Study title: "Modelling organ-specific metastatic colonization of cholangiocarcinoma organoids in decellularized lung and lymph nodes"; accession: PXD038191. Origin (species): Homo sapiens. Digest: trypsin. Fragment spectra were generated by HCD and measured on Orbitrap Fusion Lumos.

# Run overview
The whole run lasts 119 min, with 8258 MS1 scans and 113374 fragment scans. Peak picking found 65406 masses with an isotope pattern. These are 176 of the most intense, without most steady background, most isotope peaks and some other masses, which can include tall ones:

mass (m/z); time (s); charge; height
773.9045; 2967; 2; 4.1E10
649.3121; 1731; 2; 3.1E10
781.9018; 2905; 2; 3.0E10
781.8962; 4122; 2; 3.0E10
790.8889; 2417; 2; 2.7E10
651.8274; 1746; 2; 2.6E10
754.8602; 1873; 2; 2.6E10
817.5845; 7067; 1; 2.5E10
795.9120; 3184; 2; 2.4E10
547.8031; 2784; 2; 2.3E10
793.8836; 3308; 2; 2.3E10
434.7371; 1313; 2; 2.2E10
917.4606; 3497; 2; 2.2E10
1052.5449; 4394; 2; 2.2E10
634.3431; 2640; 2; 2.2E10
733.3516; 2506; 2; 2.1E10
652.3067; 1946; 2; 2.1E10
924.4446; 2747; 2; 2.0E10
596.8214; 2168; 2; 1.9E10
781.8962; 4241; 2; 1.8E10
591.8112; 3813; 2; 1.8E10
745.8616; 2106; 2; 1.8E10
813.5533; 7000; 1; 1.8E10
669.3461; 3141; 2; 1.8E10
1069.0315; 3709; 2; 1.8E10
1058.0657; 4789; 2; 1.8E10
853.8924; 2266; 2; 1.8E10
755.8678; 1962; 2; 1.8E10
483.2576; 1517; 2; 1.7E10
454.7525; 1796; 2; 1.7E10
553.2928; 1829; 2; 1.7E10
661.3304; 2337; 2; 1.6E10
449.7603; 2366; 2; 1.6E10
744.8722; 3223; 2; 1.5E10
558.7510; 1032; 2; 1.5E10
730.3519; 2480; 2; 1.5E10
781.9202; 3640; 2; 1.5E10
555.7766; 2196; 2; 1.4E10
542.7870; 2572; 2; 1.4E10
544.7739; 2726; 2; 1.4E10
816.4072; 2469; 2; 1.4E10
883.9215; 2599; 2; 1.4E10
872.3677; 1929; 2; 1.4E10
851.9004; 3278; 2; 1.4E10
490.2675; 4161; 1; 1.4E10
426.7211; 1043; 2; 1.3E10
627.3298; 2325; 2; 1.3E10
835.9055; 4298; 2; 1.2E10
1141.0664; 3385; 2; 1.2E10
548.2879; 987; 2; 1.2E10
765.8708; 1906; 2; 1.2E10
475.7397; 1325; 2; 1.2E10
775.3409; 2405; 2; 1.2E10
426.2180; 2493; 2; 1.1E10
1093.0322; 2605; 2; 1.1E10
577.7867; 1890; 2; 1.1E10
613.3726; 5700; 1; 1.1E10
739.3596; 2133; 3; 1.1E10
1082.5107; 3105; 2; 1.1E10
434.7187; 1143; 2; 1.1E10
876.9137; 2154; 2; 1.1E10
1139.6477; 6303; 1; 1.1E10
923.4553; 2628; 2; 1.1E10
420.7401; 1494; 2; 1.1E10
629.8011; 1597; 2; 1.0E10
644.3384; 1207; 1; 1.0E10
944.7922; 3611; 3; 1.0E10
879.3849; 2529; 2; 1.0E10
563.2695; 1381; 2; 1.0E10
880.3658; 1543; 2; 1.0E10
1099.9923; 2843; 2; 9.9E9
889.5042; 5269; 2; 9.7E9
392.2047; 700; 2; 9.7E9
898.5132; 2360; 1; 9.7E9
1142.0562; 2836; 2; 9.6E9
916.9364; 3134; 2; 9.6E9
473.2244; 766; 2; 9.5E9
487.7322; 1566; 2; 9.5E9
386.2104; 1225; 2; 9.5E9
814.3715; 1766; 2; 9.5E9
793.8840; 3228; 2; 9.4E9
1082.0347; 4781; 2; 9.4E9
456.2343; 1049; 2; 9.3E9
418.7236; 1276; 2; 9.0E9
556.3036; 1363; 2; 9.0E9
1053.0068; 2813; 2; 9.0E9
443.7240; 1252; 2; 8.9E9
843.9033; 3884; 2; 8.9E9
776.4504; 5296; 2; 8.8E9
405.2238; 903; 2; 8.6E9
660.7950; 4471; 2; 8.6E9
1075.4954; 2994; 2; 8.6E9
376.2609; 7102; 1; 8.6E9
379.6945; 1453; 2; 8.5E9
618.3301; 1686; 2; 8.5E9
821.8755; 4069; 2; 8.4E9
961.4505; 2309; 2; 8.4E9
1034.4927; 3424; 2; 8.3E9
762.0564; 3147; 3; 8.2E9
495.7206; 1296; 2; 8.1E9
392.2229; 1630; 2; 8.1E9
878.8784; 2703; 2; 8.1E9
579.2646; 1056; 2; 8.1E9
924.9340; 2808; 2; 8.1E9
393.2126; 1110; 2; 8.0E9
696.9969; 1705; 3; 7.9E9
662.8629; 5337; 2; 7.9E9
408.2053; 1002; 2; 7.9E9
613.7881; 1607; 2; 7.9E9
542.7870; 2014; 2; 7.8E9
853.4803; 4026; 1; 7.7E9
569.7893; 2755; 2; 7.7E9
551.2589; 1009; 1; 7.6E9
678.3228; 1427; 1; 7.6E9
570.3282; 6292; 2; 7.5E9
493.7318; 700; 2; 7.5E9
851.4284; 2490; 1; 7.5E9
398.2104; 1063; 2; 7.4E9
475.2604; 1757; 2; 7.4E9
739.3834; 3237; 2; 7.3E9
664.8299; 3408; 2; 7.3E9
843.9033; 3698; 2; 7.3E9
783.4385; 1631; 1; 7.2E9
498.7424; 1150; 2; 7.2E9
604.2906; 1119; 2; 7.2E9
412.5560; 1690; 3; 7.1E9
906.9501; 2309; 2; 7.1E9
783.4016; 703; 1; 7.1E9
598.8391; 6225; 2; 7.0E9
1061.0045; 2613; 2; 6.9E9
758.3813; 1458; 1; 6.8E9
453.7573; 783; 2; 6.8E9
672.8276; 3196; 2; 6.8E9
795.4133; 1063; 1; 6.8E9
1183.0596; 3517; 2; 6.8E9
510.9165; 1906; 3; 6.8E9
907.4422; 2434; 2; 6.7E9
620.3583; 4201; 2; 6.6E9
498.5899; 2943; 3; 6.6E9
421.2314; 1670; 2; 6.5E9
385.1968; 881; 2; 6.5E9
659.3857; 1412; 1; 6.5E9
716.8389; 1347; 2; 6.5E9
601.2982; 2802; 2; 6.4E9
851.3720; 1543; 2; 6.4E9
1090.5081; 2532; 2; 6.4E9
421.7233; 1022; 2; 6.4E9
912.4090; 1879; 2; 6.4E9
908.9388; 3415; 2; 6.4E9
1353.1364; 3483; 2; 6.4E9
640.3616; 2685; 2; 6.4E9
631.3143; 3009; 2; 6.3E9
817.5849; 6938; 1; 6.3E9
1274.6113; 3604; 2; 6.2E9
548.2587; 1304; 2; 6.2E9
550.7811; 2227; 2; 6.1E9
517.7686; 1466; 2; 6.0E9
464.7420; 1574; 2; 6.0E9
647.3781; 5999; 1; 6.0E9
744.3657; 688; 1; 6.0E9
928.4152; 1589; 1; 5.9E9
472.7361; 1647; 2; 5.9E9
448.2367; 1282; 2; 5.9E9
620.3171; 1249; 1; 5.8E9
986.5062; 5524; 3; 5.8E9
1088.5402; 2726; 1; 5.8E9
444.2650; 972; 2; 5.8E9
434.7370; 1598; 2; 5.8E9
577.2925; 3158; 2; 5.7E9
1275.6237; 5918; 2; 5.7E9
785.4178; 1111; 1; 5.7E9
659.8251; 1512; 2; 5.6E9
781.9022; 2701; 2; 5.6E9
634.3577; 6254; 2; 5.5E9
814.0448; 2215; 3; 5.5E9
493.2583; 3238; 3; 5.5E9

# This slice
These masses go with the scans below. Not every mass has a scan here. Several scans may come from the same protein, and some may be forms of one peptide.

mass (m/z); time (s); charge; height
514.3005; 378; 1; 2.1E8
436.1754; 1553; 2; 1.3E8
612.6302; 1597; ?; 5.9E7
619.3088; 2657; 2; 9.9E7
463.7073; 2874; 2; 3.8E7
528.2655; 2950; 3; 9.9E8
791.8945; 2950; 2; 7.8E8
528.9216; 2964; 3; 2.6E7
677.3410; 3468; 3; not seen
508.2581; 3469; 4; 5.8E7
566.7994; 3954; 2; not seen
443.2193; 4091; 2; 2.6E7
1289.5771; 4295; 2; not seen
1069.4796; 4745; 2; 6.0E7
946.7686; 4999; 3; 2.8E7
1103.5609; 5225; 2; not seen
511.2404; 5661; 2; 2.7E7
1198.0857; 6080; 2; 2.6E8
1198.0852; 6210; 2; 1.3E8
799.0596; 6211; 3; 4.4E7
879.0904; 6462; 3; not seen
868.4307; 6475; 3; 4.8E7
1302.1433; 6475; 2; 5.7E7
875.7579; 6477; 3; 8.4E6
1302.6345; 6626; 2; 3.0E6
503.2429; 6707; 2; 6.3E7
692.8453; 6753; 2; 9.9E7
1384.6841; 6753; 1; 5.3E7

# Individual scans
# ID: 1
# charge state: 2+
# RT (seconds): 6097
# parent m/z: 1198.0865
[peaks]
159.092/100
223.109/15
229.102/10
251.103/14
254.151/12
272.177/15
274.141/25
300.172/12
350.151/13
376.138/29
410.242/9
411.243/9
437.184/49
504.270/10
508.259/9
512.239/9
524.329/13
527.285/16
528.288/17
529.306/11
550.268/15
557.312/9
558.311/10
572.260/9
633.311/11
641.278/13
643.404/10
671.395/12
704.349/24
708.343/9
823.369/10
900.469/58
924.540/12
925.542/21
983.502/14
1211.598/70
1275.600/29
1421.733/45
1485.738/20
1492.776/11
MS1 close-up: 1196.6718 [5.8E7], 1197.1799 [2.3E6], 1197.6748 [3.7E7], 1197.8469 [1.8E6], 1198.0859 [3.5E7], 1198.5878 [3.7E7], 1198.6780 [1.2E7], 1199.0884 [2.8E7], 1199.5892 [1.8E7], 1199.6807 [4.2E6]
Candidate: SYWLSTTAPLPM(ox)MPVAEDEIK (0.40); or SYWLSTTAPLPMM(ox)PVAEDEIK (0.35); or SYWLSTTAPLP(ox)MMPVAEDEIK (0.15)
Localization is not certain.
Marked peaks (first sequence): {"y4+": 504.27, "y5+": 633.31, "y6+": 704.35, "y8+": 900.47, "y11+": 1275.60, "y13+": 1485.74, "b2+": 251.10, "b3+": 437.18, "b4+": 550.27, "y11-CH4SO+": 1211.60, "y13-CH4SO+": 1421.73, "y14-CH4SO+": 1492.78, "a2+": 223.11, "int. MP": 229.10, "int. WL-CO": 272.18, "int. TTA": 274.14, "int. WL": 300.17, "int. YW": 350.15, "int. PM(ox)M": 376.14, "int. PVAED": 512.24, "int. PM(ox)MPV": 572.26, "int. PVAEDE": 641.28, "immonium W": 159.09}

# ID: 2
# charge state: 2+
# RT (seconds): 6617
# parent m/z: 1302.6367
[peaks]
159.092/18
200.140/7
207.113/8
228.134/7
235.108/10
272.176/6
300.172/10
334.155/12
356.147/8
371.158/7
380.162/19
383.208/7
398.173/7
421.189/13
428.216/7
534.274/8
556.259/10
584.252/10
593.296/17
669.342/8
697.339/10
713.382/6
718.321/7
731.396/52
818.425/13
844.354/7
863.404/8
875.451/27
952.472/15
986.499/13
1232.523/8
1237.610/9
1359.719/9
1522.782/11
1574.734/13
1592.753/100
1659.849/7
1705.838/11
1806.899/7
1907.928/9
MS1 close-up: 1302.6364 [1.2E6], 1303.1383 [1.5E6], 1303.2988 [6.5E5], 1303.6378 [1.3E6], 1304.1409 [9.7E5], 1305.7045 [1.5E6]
Candidate: YSFWLTTIPEQ(deam)SFQGSPSADTLK (0.85)
Marked peaks: {"y7+": 731.40, "y8+": 818.43, "y9+": 875.45, "y12+": 1237.61, "y15+": 1592.75, "y16+": 1705.84, "y17+": 1806.90, "y18+": 1907.93, "b3+": 398.17, "b4+": 584.25, "b5+": 697.34, "y7-H2O+": 713.38, "y15-H2O+": 1574.73, "b3-H2O+": 380.16, "a4+": 556.26, "a5+": 669.34, "int. SF-CO": 207.11, "int. SF": 235.11, "int. WL-CO": 272.18, "int. WL": 300.17, "int. FW": 334.16, "int. PEQ(deam)": 356.15, "int. PSAD": 371.16, "int. SFW": 421.19, "int. SFWL": 534.27, "immonium W": 159.09}

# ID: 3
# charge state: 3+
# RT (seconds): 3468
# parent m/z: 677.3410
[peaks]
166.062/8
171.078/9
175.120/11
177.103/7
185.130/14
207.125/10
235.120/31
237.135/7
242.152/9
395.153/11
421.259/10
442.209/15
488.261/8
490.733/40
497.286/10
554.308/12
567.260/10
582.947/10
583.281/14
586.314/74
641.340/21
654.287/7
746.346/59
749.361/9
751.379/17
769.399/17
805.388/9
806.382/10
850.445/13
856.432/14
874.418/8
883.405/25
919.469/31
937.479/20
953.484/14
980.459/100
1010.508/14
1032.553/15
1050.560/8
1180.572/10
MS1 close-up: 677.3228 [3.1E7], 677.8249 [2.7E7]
Candidate: IAVHSQDVSIPHC(cam)PAGWR (0.99)
Marked peaks: {"y1+": 175.12, "y5+": 586.31, "y6+": 746.35, "y7+": 883.41, "y7++": 442.21, "y8+": 980.46, "y8++": 490.73, "y10+": 1180.57, "y14++": 805.39, "y15+++": 582.95, "b2+": 185.13, "b4+": 421.26, "b7+": 751.38, "b8+": 850.45, "b9+": 937.48, "b10+": 1050.56, "b9-H2O+": 919.47, "b10-H2O+": 1032.55, "int. PH-CO": 207.13, "int. PH": 235.12, "int. VH": 237.14, "int. PHC(cam)": 395.15, "y15+++ M+1": 583.28}

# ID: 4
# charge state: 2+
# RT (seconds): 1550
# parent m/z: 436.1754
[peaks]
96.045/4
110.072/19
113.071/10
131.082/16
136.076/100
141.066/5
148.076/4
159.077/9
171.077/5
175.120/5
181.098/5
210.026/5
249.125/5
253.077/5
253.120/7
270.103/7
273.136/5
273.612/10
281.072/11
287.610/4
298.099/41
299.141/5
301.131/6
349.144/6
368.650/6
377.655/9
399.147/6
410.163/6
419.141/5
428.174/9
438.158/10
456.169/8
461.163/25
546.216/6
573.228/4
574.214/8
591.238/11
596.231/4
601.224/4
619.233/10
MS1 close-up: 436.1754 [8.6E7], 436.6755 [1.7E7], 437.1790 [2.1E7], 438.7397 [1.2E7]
Candidate: GTC(cam)HYYA (0.70)
Marked peaks: {"y2+": 253.12, "b2+": 159.08, "b4+": 456.17, "b5+": 619.23, "b2-H2O+": 141.07, "b4-H2O+": 438.16, "b5-H2O+": 601.22, "a2+": 131.08, "a4+": 428.17, "a5+": 591.24, "int. C(cam)H-CO": 270.10, "int. HY-CO": 273.14, "int. C(cam)H": 298.10, "int. HY": 301.13, "int. TC(cam)H": 399.15, "int. C(cam)HY": 461.16, "immonium H": 110.07, "immonium Y": 136.08}

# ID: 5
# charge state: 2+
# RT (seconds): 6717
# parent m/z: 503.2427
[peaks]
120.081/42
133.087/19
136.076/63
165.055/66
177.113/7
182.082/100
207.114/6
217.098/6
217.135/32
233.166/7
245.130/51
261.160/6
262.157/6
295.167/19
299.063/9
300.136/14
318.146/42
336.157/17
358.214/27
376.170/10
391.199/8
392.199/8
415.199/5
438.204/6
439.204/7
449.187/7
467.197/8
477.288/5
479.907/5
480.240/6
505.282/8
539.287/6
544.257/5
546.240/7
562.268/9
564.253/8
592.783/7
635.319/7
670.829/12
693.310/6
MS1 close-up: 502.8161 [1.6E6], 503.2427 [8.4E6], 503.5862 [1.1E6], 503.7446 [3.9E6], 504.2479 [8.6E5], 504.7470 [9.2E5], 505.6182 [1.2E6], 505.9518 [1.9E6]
Candidate: FSTMPFIY (0.50); or FSTMPFLY (0.50)
The sequence fits with Ile and with Leu.
Marked peaks (first sequence): {"y1+": 182.08, "y2+": 295.17, "y4+": 539.29, "b3+": 336.16, "b4+": 467.20, "b5+": 564.25, "b2-H2O+": 217.10, "b3-H2O+": 318.15, "b4-H2O+": 449.19, "b5-H2O+": 546.24, "b6-H2O+": 693.31, "a2+": 207.11, "a4+": 439.20, "int. PF-CO": 217.14, "int. FI-CO": 233.17, "int. PF": 245.13, "int. FI": 261.16, "int. PFI": 358.21, "int. MPF": 376.17, "immonium F": 120.08, "immonium Y": 136.08}

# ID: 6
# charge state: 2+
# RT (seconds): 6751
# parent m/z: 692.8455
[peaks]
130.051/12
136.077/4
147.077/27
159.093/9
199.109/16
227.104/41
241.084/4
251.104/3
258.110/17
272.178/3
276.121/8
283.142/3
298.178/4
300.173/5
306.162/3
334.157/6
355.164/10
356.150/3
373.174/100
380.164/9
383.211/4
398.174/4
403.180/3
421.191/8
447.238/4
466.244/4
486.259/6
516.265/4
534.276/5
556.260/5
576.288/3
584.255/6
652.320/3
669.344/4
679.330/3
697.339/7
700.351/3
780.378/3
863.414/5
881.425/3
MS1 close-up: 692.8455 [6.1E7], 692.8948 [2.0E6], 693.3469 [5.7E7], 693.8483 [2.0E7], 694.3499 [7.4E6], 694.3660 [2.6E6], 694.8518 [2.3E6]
Against scan 2, this peptide measures about 1219.58 Da lighter. The peaks in common include scan 2's b3+, b4+ and b5+. Shifted by that mass: that scan's y15+ to 373.17 (y3+ here), y16+ to 486.26 (y4+ here).
Candidate: YSFWLTTIPEQ (0.99)
Marked peaks: {"y1+": 147.08, "y2+": 276.12, "y3+": 373.17, "y4+": 486.26, "b2+": 251.10, "b3+": 398.17, "b4+": 584.26, "b5+": 697.34, "y1-NH3+": 130.05, "y2-H2O+": 258.11, "y3-H2O+": 355.16, "y3-NH3+": 356.15, "b3-H2O+": 380.16, "b5-H2O+": 679.33, "b6-H2O+": 780.38, "b7-H2O+": 881.43, "a4+": 556.26, "a5+": 669.34, "int. PE-CO": 199.11, "int. PE": 227.10, "int. WL-CO": 272.18, "int. WL": 300.17, "int. FW-CO": 306.16, "int. FW": 334.16, "int. SFW-H2O": 403.18, "int. SFW": 421.19, "int. SFWL": 534.28, "immonium Y": 136.08, "immonium W": 159.09}

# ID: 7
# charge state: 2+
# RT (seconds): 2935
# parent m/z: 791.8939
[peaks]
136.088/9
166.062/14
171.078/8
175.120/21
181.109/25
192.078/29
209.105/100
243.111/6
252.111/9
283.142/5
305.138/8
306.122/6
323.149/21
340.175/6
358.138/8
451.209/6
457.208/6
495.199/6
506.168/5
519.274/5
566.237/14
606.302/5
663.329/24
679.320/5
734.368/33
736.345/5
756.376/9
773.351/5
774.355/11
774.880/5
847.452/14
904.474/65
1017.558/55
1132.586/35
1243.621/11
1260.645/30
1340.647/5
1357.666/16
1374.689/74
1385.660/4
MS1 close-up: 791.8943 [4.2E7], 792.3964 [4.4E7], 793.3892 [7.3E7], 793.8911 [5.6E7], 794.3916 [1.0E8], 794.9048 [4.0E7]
Candidate: AHNQDLGLAGSC(cam)LAR (0.99)
Marked peaks: {"y1+": 175.12, "y4+": 519.27, "y5+": 606.30, "y6+": 663.33, "y7+": 734.37, "y8+": 847.45, "y9+": 904.47, "y10+": 1017.56, "y11+": 1132.59, "y12+": 1260.65, "y13+": 1374.69, "y14++": 756.38, "b2+": 209.11, "b3+": 323.15, "b4+": 451.21, "b5+": 566.24, "b6+": 679.32, "b7+": 736.35, "y12-NH3+": 1243.62, "y13-NH3+": 1357.67, "b3-H2O+": 305.14, "b3-NH3+": 306.12, "a2+": 181.11, "int. NQ": 243.11, "int. HN": 252.11, "int. NQD": 358.14, "int. HNQD": 495.20}

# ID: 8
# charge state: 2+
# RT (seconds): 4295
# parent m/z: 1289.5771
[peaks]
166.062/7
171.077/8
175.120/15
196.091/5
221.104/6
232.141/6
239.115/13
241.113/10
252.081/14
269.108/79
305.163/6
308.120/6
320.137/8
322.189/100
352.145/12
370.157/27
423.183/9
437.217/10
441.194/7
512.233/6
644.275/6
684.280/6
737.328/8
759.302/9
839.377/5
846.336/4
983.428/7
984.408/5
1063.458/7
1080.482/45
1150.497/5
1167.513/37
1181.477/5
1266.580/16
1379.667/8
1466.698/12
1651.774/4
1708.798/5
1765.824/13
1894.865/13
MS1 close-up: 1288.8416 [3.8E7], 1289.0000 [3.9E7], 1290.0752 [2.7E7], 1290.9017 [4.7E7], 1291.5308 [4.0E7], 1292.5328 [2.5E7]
Candidate: MHTAAGDEGGGQSLVSPGSC(cam)LEDFR (0.99)
Marked peaks: {"y1+": 175.12, "y2+": 322.19, "y3+": 437.22, "y6+": 839.38, "y8+": 983.43, "y9+": 1080.48, "y10+": 1167.51, "y11+": 1266.58, "y12+": 1379.67, "y13+": 1466.70, "y15+": 1651.77, "y16+": 1708.80, "y17+": 1765.82, "y18+": 1894.87, "b2+": 269.11, "b3+": 370.16, "b4+": 441.19, "b5+": 512.23, "b7+": 684.28, "y2-NH3+": 305.16, "y9-NH3+": 1063.46, "y10-NH3+": 1150.50, "b3-H2O+": 352.15, "b4-H2O+": 423.18, "b13-H2O+": 1181.48, "a2+": 241.11, "int. HT-H2O": 221.10, "int. HT": 239.12, "int. PGSC(cam)LE": 644.28}

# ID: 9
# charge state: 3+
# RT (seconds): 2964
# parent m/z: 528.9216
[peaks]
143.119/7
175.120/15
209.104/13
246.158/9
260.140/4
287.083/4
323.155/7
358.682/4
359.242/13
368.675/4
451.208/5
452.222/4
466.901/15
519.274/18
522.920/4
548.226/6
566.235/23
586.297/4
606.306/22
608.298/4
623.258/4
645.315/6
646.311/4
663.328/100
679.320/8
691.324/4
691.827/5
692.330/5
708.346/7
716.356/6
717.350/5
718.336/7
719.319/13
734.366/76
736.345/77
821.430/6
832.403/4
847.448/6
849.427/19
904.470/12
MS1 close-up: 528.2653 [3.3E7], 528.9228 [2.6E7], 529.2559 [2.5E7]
Compared with scan 7, this peptide measures about 1.97 Da heavier. The peaks in common include that scan's b2+, y1+, y4+, y5+, y6+, y7+, y8+ and y9+.
Candidate: AHN(deam)Q(deam)DLGLAGSC(cam)LAR (0.85)
Marked peaks: {"y1+": 175.12, "y2+": 246.16, "y3+": 359.24, "y4+": 519.27, "y4++": 260.14, "y5+": 606.31, "y6+": 663.33, "y7+": 734.37, "y8+": 847.45, "y9+": 904.47, "b2+": 209.10, "y6-H2O+": 645.32, "y7-H2O+": 716.36, "y7-H2O++": 358.68, "parent-H2O+++": 522.92}

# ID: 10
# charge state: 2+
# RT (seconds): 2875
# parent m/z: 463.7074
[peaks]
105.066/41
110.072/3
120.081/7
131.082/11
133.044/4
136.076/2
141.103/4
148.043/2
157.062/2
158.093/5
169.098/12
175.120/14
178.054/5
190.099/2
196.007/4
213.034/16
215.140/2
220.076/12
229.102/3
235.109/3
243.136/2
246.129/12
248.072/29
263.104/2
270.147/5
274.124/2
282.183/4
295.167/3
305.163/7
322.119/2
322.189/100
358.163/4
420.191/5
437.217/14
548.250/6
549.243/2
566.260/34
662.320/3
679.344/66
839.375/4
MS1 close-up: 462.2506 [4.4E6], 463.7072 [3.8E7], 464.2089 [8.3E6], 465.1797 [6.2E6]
Compared with scan 8, the neutral mass is about 1651.74 Da lighter. Recurring here: scan 8's y1+, y2+, y3+ and y6+.
Candidate: SC(cam)LEDFR (0.99)
Marked peaks: {"y1+": 175.12, "y2+": 322.19, "y3+": 437.22, "y4+": 566.26, "y5+": 679.34, "y6+": 839.38, "y6++": 420.19, "b2+": 248.07, "y1-NH3+": 158.09, "y2-NH3+": 305.16, "y4-H2O+": 548.25, "y5-NH3+": 662.32, "a2+": 220.08, "int. LE-CO": 215.14, "int. DF-CO": 235.11, "int. LE": 243.14, "int. C(cam)L-CO": 246.13, "int. DF": 263.10, "int. C(cam)L": 274.12, "int. LED": 358.16, "immonium F": 120.08, "immonium C(cam)": 133.04}

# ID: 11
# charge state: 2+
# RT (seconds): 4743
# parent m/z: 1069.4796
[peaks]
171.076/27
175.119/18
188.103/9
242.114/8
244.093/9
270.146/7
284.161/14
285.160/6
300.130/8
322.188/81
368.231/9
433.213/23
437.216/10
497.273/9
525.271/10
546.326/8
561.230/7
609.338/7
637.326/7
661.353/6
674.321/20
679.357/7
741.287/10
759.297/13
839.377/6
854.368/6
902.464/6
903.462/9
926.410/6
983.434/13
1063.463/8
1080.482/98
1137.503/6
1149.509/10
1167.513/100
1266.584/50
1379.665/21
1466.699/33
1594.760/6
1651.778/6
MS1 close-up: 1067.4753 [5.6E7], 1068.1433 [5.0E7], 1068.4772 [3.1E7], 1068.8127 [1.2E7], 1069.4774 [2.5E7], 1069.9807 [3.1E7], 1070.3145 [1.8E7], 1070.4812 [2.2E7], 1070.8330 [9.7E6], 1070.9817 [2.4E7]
Compared with scan 8, the neutral mass is about 440.20 Da lighter. Shared peaks include scan 8's y6+, y8+, y9+, y10+, y11+, y12+, y13+ and y15+.
Candidate: AGDEGGGQSLVSPGSC(cam)LEDFR (0.99)
Marked peaks: {"y1+": 175.12, "y2+": 322.19, "y3+": 437.22, "y6+": 839.38, "y7+": 926.41, "y8+": 983.43, "y9+": 1080.48, "y10+": 1167.51, "y11+": 1266.58, "y12+": 1379.67, "y13+": 1466.70, "y14+": 1594.76, "y15+": 1651.78, "b3+": 244.09, "b9+": 759.30, "y9-NH3+": 1063.46, "y10-H2O+": 1149.51, "b9-H2O+": 741.29, "b10-H2O+": 854.37, "int. SPG": 242.11, "int. VSP": 284.16, "int. GGGQ": 300.13}

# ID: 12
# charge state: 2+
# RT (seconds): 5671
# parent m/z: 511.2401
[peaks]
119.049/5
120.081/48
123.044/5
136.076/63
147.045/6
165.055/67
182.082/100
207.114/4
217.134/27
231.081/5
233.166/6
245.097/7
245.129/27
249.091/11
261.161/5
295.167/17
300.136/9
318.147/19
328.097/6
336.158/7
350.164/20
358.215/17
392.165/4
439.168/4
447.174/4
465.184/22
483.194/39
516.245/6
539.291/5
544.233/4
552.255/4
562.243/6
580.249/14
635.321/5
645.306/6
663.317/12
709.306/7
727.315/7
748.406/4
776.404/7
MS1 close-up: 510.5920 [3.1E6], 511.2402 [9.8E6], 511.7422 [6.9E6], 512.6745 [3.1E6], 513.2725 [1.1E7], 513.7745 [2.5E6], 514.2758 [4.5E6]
Candidate: FSTM(ox)PFIY (0.50); or FSTM(ox)PFLY (0.50)
The sequence fits with Ile and with Leu.
Marked peaks (first sequence): {"y1+": 182.08, "y2+": 295.17, "y4+": 539.29, "b3+": 336.16, "b4+": 483.19, "b5+": 580.25, "b6+": 727.32, "b3-H2O+": 318.15, "b4-H2O+": 465.18, "b5-CH4SO+": 516.25, "b6-CH4SO+": 663.32, "b6-H2O+": 709.31, "b7-CH4SO+": 776.40, "a2+": 207.11, "a5+": 552.26, "int. PF-CO": 217.13, "int. TM(ox)-H2O": 231.08, "int. FI-CO": 233.17, "int. M(ox)P": 245.10, "int. PF": 245.13, "int. TM(ox)": 249.09, "int. FI": 261.16, "int. PFI": 358.22, "int. M(ox)PF": 392.17, "immonium F": 120.08, "immonium Y": 136.08}

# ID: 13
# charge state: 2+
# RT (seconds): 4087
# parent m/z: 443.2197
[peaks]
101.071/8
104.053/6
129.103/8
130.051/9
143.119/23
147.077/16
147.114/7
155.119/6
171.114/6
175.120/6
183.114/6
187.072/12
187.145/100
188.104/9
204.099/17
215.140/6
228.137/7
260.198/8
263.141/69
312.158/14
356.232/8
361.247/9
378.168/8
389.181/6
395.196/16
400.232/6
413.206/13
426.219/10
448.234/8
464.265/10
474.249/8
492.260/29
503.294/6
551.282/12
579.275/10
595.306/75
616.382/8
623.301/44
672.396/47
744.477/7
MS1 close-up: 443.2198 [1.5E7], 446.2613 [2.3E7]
Candidate: unassigned

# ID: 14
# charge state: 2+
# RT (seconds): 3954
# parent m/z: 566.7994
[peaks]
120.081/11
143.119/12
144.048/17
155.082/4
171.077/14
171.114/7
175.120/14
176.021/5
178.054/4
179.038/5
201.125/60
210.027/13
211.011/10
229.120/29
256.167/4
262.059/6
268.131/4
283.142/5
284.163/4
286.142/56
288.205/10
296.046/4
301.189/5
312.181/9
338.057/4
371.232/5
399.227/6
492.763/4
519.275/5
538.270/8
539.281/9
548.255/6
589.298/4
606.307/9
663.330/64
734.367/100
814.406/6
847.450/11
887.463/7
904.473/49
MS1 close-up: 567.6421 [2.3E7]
Relative to scan 7, this peptide measures about 450.19 Da lighter. The peaks in common include that scan's y1+, y4+, y5+, y6+, y7+, y8+ and y9+.
Candidate: DLGLAGSC(cam)LAR (0.90)
Marked peaks: {"y1+": 175.12, "y4+": 519.28, "y5+": 606.31, "y6+": 663.33, "y7+": 734.37, "y8+": 847.45, "y9+": 904.47, "b2+": 229.12, "b3+": 286.14, "b4+": 399.23, "b3-H2O+": 268.13, "a2+": 201.13, "a4+": 371.23, "int. LG-CO": 143.12, "int. LG": 171.11}

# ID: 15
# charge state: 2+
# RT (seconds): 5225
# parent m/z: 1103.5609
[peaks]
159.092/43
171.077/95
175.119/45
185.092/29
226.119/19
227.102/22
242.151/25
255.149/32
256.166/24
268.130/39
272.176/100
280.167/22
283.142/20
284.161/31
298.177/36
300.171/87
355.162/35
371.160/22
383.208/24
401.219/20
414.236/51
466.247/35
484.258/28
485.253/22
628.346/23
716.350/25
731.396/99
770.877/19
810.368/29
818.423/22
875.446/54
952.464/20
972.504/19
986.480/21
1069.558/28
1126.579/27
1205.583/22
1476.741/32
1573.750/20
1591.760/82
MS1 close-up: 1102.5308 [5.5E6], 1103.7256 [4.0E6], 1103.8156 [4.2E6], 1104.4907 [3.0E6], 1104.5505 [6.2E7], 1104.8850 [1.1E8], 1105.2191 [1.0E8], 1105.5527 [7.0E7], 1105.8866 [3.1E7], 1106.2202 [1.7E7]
Compared with scan 2, the neutral mass is about 398.15 Da lighter. Shared peaks include that scan's y7+, y8+ and y9+.
Candidate: WLTTIPEQSFQGSPSADTLK (0.90)
Marked peaks: {"y7+": 731.40, "y8+": 818.42, "y9+": 875.45, "y15+": 1591.76, "b2+": 300.17, "b3+": 401.22, "y10-NH3+": 986.48, "y15-H2O+": 1573.75, "b3-H2O+": 383.21, "b4-H2O+": 484.26, "a2+": 272.18, "int. SP": 185.09, "int. PE": 227.10, "int. PEQ": 355.16, "int. PSAD": 371.16, "immonium W": 159.09}

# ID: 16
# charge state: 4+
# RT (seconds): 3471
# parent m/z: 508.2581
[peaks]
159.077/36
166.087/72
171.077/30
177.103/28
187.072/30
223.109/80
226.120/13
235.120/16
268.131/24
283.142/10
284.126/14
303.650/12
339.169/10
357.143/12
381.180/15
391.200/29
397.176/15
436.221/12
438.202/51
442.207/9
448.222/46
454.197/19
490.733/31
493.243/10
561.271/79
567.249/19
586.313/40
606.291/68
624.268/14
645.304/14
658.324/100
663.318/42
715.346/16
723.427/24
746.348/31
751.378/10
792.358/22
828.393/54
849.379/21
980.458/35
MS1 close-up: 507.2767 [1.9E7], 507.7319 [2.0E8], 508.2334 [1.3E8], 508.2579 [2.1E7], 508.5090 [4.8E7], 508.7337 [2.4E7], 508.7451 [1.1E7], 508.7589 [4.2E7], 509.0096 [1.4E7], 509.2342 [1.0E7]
The same neutral mass as scan 3, in a different charge state and at about the same time. Shared peaks include scan 3's b7+, y5+, y6+, y7++, y8+ and y8++.
Candidate: IAVHSQDVSIPHC(cam)PAGWR (0.90)
Marked peaks: {"y5+": 586.31, "y6+": 746.35, "y7++": 442.21, "y8+": 980.46, "y8++": 490.73, "b7+": 751.38}

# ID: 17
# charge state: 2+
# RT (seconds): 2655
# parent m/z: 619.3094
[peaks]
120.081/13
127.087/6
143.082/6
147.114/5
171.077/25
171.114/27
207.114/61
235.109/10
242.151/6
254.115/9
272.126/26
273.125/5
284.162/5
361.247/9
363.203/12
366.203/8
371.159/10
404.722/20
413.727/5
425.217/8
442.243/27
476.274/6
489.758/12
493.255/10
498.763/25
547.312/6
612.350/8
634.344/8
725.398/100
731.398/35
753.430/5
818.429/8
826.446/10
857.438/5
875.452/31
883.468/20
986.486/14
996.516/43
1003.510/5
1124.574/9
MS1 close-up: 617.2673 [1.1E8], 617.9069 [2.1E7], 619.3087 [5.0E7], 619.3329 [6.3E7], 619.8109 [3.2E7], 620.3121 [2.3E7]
Relative to scan 15, the neutral mass is about 968.50 Da lighter. The peaks in common include scan 15's y7+, y8+ and y9+.
Candidate: SFQGSPSADTLK (0.99)
Marked peaks: {"y1+": 147.11, "y3+": 361.25, "y4+": 476.27, "y5+": 547.31, "y6+": 634.34, "y7+": 731.40, "y7++": 366.20, "y8+": 818.43, "y9+": 875.45, "y10+": 1003.51, "b2+": 235.11, "y9-H2O+": 857.44, "y10-NH3+": 986.49, "y10-H2O++": 493.26, "a2+": 207.11, "int. SPS-H2O": 254.12, "int. SPS": 272.13, "int. PSAD": 371.16, "immonium F": 120.08}

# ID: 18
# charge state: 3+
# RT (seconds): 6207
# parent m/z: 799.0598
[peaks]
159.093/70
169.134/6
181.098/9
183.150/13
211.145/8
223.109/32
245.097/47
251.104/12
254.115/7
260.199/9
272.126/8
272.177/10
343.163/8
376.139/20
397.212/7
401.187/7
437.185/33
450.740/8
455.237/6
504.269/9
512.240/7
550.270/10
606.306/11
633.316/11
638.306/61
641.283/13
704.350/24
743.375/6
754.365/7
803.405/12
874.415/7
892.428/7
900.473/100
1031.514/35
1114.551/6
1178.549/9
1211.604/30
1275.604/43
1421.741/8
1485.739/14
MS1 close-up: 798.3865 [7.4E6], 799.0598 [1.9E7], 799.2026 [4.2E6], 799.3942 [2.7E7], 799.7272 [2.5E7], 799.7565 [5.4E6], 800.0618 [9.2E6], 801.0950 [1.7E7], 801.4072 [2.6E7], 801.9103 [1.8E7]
Candidate: SYWLSTTAPLPM(ox)MPVAEDEIK (0.90); or SYWLSTTAPLP(ox)MMPVAEDEIK (0.05)
Localization is not certain.
Marked peaks (first sequence): {"y2+": 260.20, "y4+": 504.27, "y5+": 633.32, "y6+": 704.35, "y8+": 900.47, "y8++": 450.74, "y9+": 1031.51, "y10+": 1178.55, "y11+": 1275.60, "y11++": 638.31, "y13+": 1485.74, "y13++": 743.38, "b2+": 251.10, "b3+": 437.19, "b4+": 550.27, "y10-CH4SO+": 1114.55, "y11-CH4SO+": 1211.60, "y11-CH4SO++": 606.31, "y13-CH4SO+": 1421.74, "b8-H2O+": 892.43, "a2+": 223.11, "int. PL-CO": 183.15, "int. PL": 211.15, "int. PM(ox)": 245.10, "int. PM(ox)M": 376.14, "int. PVAE": 397.21, "int. PLPM(ox)": 455.24, "int. PVAED": 512.24, "int. PVAEDE": 641.28, "immonium W": 159.09}

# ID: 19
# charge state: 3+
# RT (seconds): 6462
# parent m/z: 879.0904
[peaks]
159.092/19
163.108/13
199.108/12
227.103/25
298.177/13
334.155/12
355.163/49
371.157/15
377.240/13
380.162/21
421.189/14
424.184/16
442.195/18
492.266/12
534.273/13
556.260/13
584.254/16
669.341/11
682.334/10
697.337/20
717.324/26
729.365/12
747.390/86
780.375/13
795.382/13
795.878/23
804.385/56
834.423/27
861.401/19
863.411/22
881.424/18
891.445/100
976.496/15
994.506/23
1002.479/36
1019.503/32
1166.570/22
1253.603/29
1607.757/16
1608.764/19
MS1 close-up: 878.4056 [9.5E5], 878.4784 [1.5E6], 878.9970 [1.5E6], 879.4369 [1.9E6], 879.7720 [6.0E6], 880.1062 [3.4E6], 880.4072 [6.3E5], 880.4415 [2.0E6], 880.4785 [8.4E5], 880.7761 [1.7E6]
Candidate: unassigned

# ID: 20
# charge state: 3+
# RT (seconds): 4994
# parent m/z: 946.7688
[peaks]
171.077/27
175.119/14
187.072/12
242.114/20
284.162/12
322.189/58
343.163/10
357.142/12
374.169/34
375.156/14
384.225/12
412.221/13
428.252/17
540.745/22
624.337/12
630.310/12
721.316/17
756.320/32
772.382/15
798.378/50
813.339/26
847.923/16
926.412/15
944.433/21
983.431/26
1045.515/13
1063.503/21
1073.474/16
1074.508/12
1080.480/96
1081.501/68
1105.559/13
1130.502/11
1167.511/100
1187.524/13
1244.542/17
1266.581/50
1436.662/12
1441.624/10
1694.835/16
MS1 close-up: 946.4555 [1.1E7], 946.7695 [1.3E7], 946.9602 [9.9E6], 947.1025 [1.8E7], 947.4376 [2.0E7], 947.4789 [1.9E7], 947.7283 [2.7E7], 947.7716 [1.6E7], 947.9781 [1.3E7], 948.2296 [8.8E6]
Relative to scan 8, this peptide measures about 260.14 Da heavier. Recurring here: that scan's y1+, y2+, y8+, y9+, y10+ and y11+. Moved by the same mass: scan 8's b3+ to 630.31 (b5+ here), b5+ to 772.38 (b7+ here), b7+ to 944.43 (b9+ here).
Candidate: FLMHTAAGDEGGGQSLVSPGSC(cam)LEDFR (0.99)
Marked peaks: {"y1+": 175.12, "y2+": 322.19, "y7+": 926.41, "y8+": 983.43, "y9+": 1080.48, "y9++": 540.75, "y10+": 1167.51, "y11+": 1266.58, "b5+": 630.31, "b7+": 772.38, "b9+": 944.43, "b10+": 1073.47, "b11+": 1130.50, "b12+": 1187.52, "b13+": 1244.54, "b15-H2O+": 1441.62, "b15-H2O++": 721.32, "int. EG": 187.07, "int. SPG": 242.11, "int. VSP": 284.16, "int. QSLV": 428.25}

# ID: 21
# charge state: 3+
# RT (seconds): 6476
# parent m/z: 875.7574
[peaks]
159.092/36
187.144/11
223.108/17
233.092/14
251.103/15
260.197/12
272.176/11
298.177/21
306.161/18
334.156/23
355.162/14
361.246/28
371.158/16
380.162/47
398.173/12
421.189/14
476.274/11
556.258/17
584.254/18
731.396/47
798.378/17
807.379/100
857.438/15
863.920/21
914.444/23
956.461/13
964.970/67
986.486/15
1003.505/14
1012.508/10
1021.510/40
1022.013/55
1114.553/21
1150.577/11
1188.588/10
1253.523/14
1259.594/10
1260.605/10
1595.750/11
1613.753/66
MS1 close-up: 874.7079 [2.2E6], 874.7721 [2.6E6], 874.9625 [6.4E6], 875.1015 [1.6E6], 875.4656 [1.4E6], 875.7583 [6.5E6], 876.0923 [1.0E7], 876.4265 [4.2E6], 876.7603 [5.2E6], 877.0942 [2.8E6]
Against scan 2, the neutral mass is about 20.99 Da heavier. The peaks in common include that scan's b3+, b4+ and y7+. Shifted by that mass: that scan's y15+ to 1613.75.
Candidate: YSFWLTTIPEQSFQGSPSADTLK with a sodium ion in place of a proton (+21.982 Da); the site is not settled (0.90)
Marked peaks: {"y2+": 260.20, "y3+": 361.25, "y4+": 476.27, "y7+": 731.40, "y10+": 1003.51, "y11+": 1150.58, "y15+": 1613.75, "y15++": 807.38, "y16++": 863.92, "y17++": 914.44, "y18++": 964.97, "y19++": 1021.51, "y20++": 1114.55, "b2+": 251.10, "b3+": 398.17, "b4+": 584.25, "b6+": 798.38, "b8+": 1012.51, "b10+": 1260.61, "y9-H2O+": 857.44, "y10-NH3+": 986.49, "y15-H2O+": 1595.75, "y18-NH3++": 956.46, "b2-H2O+": 233.09, "b3-H2O+": 380.16, "a2+": 223.11, "a4+": 556.26, "int. FW-CO": 306.16, "int. FW": 334.16, "int. PSAD": 371.16, "int. SFW": 421.19, "immonium W": 159.09, "y19++ M+1": 1022.01}

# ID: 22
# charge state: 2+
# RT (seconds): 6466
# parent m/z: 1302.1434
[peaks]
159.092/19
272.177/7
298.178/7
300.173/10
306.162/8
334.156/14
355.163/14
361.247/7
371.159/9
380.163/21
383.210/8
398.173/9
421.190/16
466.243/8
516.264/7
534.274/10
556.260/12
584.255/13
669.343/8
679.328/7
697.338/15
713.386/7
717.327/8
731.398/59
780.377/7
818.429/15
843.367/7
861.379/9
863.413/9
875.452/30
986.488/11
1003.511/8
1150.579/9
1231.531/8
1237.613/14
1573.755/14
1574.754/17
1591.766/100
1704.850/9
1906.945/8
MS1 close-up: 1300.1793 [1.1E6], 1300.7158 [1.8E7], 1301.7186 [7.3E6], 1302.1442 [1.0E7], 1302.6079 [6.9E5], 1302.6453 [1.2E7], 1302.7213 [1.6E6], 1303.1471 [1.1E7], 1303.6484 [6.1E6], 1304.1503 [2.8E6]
Compared with scan 2, this peptide measures about 0.99 Da lighter. Shared peaks include scan 2's b3+, b4+, b5+, y7+, y8+, y9+ and y12+. Shifted by that mass: that scan's y15+ to 1591.77, y16+ to 1704.85, y18+ to 1906.95.
Candidate: YSFWLTTIPEQSFQGSPSADTLK (0.99)
Marked peaks: {"y3+": 361.25, "y7+": 731.40, "y8+": 818.43, "y9+": 875.45, "y10+": 1003.51, "y11+": 1150.58, "y12+": 1237.61, "y15+": 1591.77, "y16+": 1704.85, "y18+": 1906.95, "b3+": 398.17, "b4+": 584.26, "b5+": 697.34, "y7-H2O+": 713.39, "y10-NH3+": 986.49, "y15-H2O+": 1573.76, "y15-NH3+": 1574.75, "b3-H2O+": 380.16, "b5-H2O+": 679.33, "b6-H2O+": 780.38, "a4+": 556.26, "a5+": 669.34, "int. WL-CO": 272.18, "int. WL": 300.17, "int. FW-CO": 306.16, "int. FW": 334.16, "int. PEQ": 355.16, "int. PSAD": 371.16, "int. SFW": 421.19, "int. SFWL": 534.27, "int. PEQSFQ": 717.33, "immonium W": 159.09}

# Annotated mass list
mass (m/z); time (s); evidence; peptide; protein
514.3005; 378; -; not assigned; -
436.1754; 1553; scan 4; GTC(cam)HYYA (uncertain); COL4A2, if the peptide is right
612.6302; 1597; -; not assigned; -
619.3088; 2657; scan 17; SFQGSPSADTLK; COL4A2
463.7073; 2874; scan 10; SC(cam)LEDFR; COL4A2 (or a close relative)
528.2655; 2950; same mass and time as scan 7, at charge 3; AHNQDLGLAGSC(cam)LAR; COL4A2
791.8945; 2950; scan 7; AHNQDLGLAGSC(cam)LAR; COL4A2
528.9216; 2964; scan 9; AHN(deam)Q(deam)DLGLAGSC(cam)LAR; COL4A2
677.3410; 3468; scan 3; IAVHSQDVSIPHC(cam)PAGWR; COL4A2
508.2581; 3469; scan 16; IAVHSQDVSIPHC(cam)PAGWR; COL4A2
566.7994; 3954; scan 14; DLGLAGSC(cam)LAR; COL4A2
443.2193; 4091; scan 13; not assigned; -
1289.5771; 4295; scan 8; MHTAAGDEGGGQSLVSPGSC(cam)LEDFR; COL4A2
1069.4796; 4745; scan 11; AGDEGGGQSLVSPGSC(cam)LEDFR; COL4A2
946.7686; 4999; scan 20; FLMHTAAGDEGGGQSLVSPGSC(cam)LEDFR; COL4A2
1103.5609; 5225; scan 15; WLTTIPEQSFQGSPSADTLK; COL4A2
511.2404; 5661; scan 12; FSTM(ox)PFIY (I or L uncertain); COL4A2 (or a close relative)
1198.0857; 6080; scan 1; SYWLSTTAPLPM(ox)MPVAEDEIK (site uncertain); COL4A2
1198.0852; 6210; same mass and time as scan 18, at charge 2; SYWLSTTAPLPM(ox)MPVAEDEIK (site uncertain); COL4A2
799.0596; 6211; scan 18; SYWLSTTAPLPM(ox)MPVAEDEIK (site uncertain); COL4A2
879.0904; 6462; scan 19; not assigned; -
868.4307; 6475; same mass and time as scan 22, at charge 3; YSFWLTTIPEQSFQGSPSADTLK; COL4A2
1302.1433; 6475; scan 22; YSFWLTTIPEQSFQGSPSADTLK; COL4A2
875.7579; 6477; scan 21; YSFWLTTIPEQSFQGSPSADTLK with a sodium ion in place of a proton (+21.982 Da) (unlocalised); COL4A2
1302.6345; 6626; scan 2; YSFWLTTIPEQ(deam)SFQGSPSADTLK; COL4A2
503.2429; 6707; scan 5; FSTMPFIY (I or L uncertain); COL4A2 (or a close relative)
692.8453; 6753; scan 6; YSFWLTTIPEQ; COL4A2
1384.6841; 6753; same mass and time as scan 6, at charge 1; YSFWLTTIPEQ; COL4A2

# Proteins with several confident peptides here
- Scans 1, 2, 3, 5, 6, 7, 8, 9, 10, 11, 12, 14, 15, 16, 17, 18, 20, 21 and 22: 13 peptides of Collagen alpha-2(IV) chain (COL4A2, P08572). These scans cover residues 1526-1548, 1564-1584, 1600-1617, 1625-1651 and 1672-1694 of its 1712 residues. 2 of the peptides could also come from a close relative. Scan 4 may belong here too.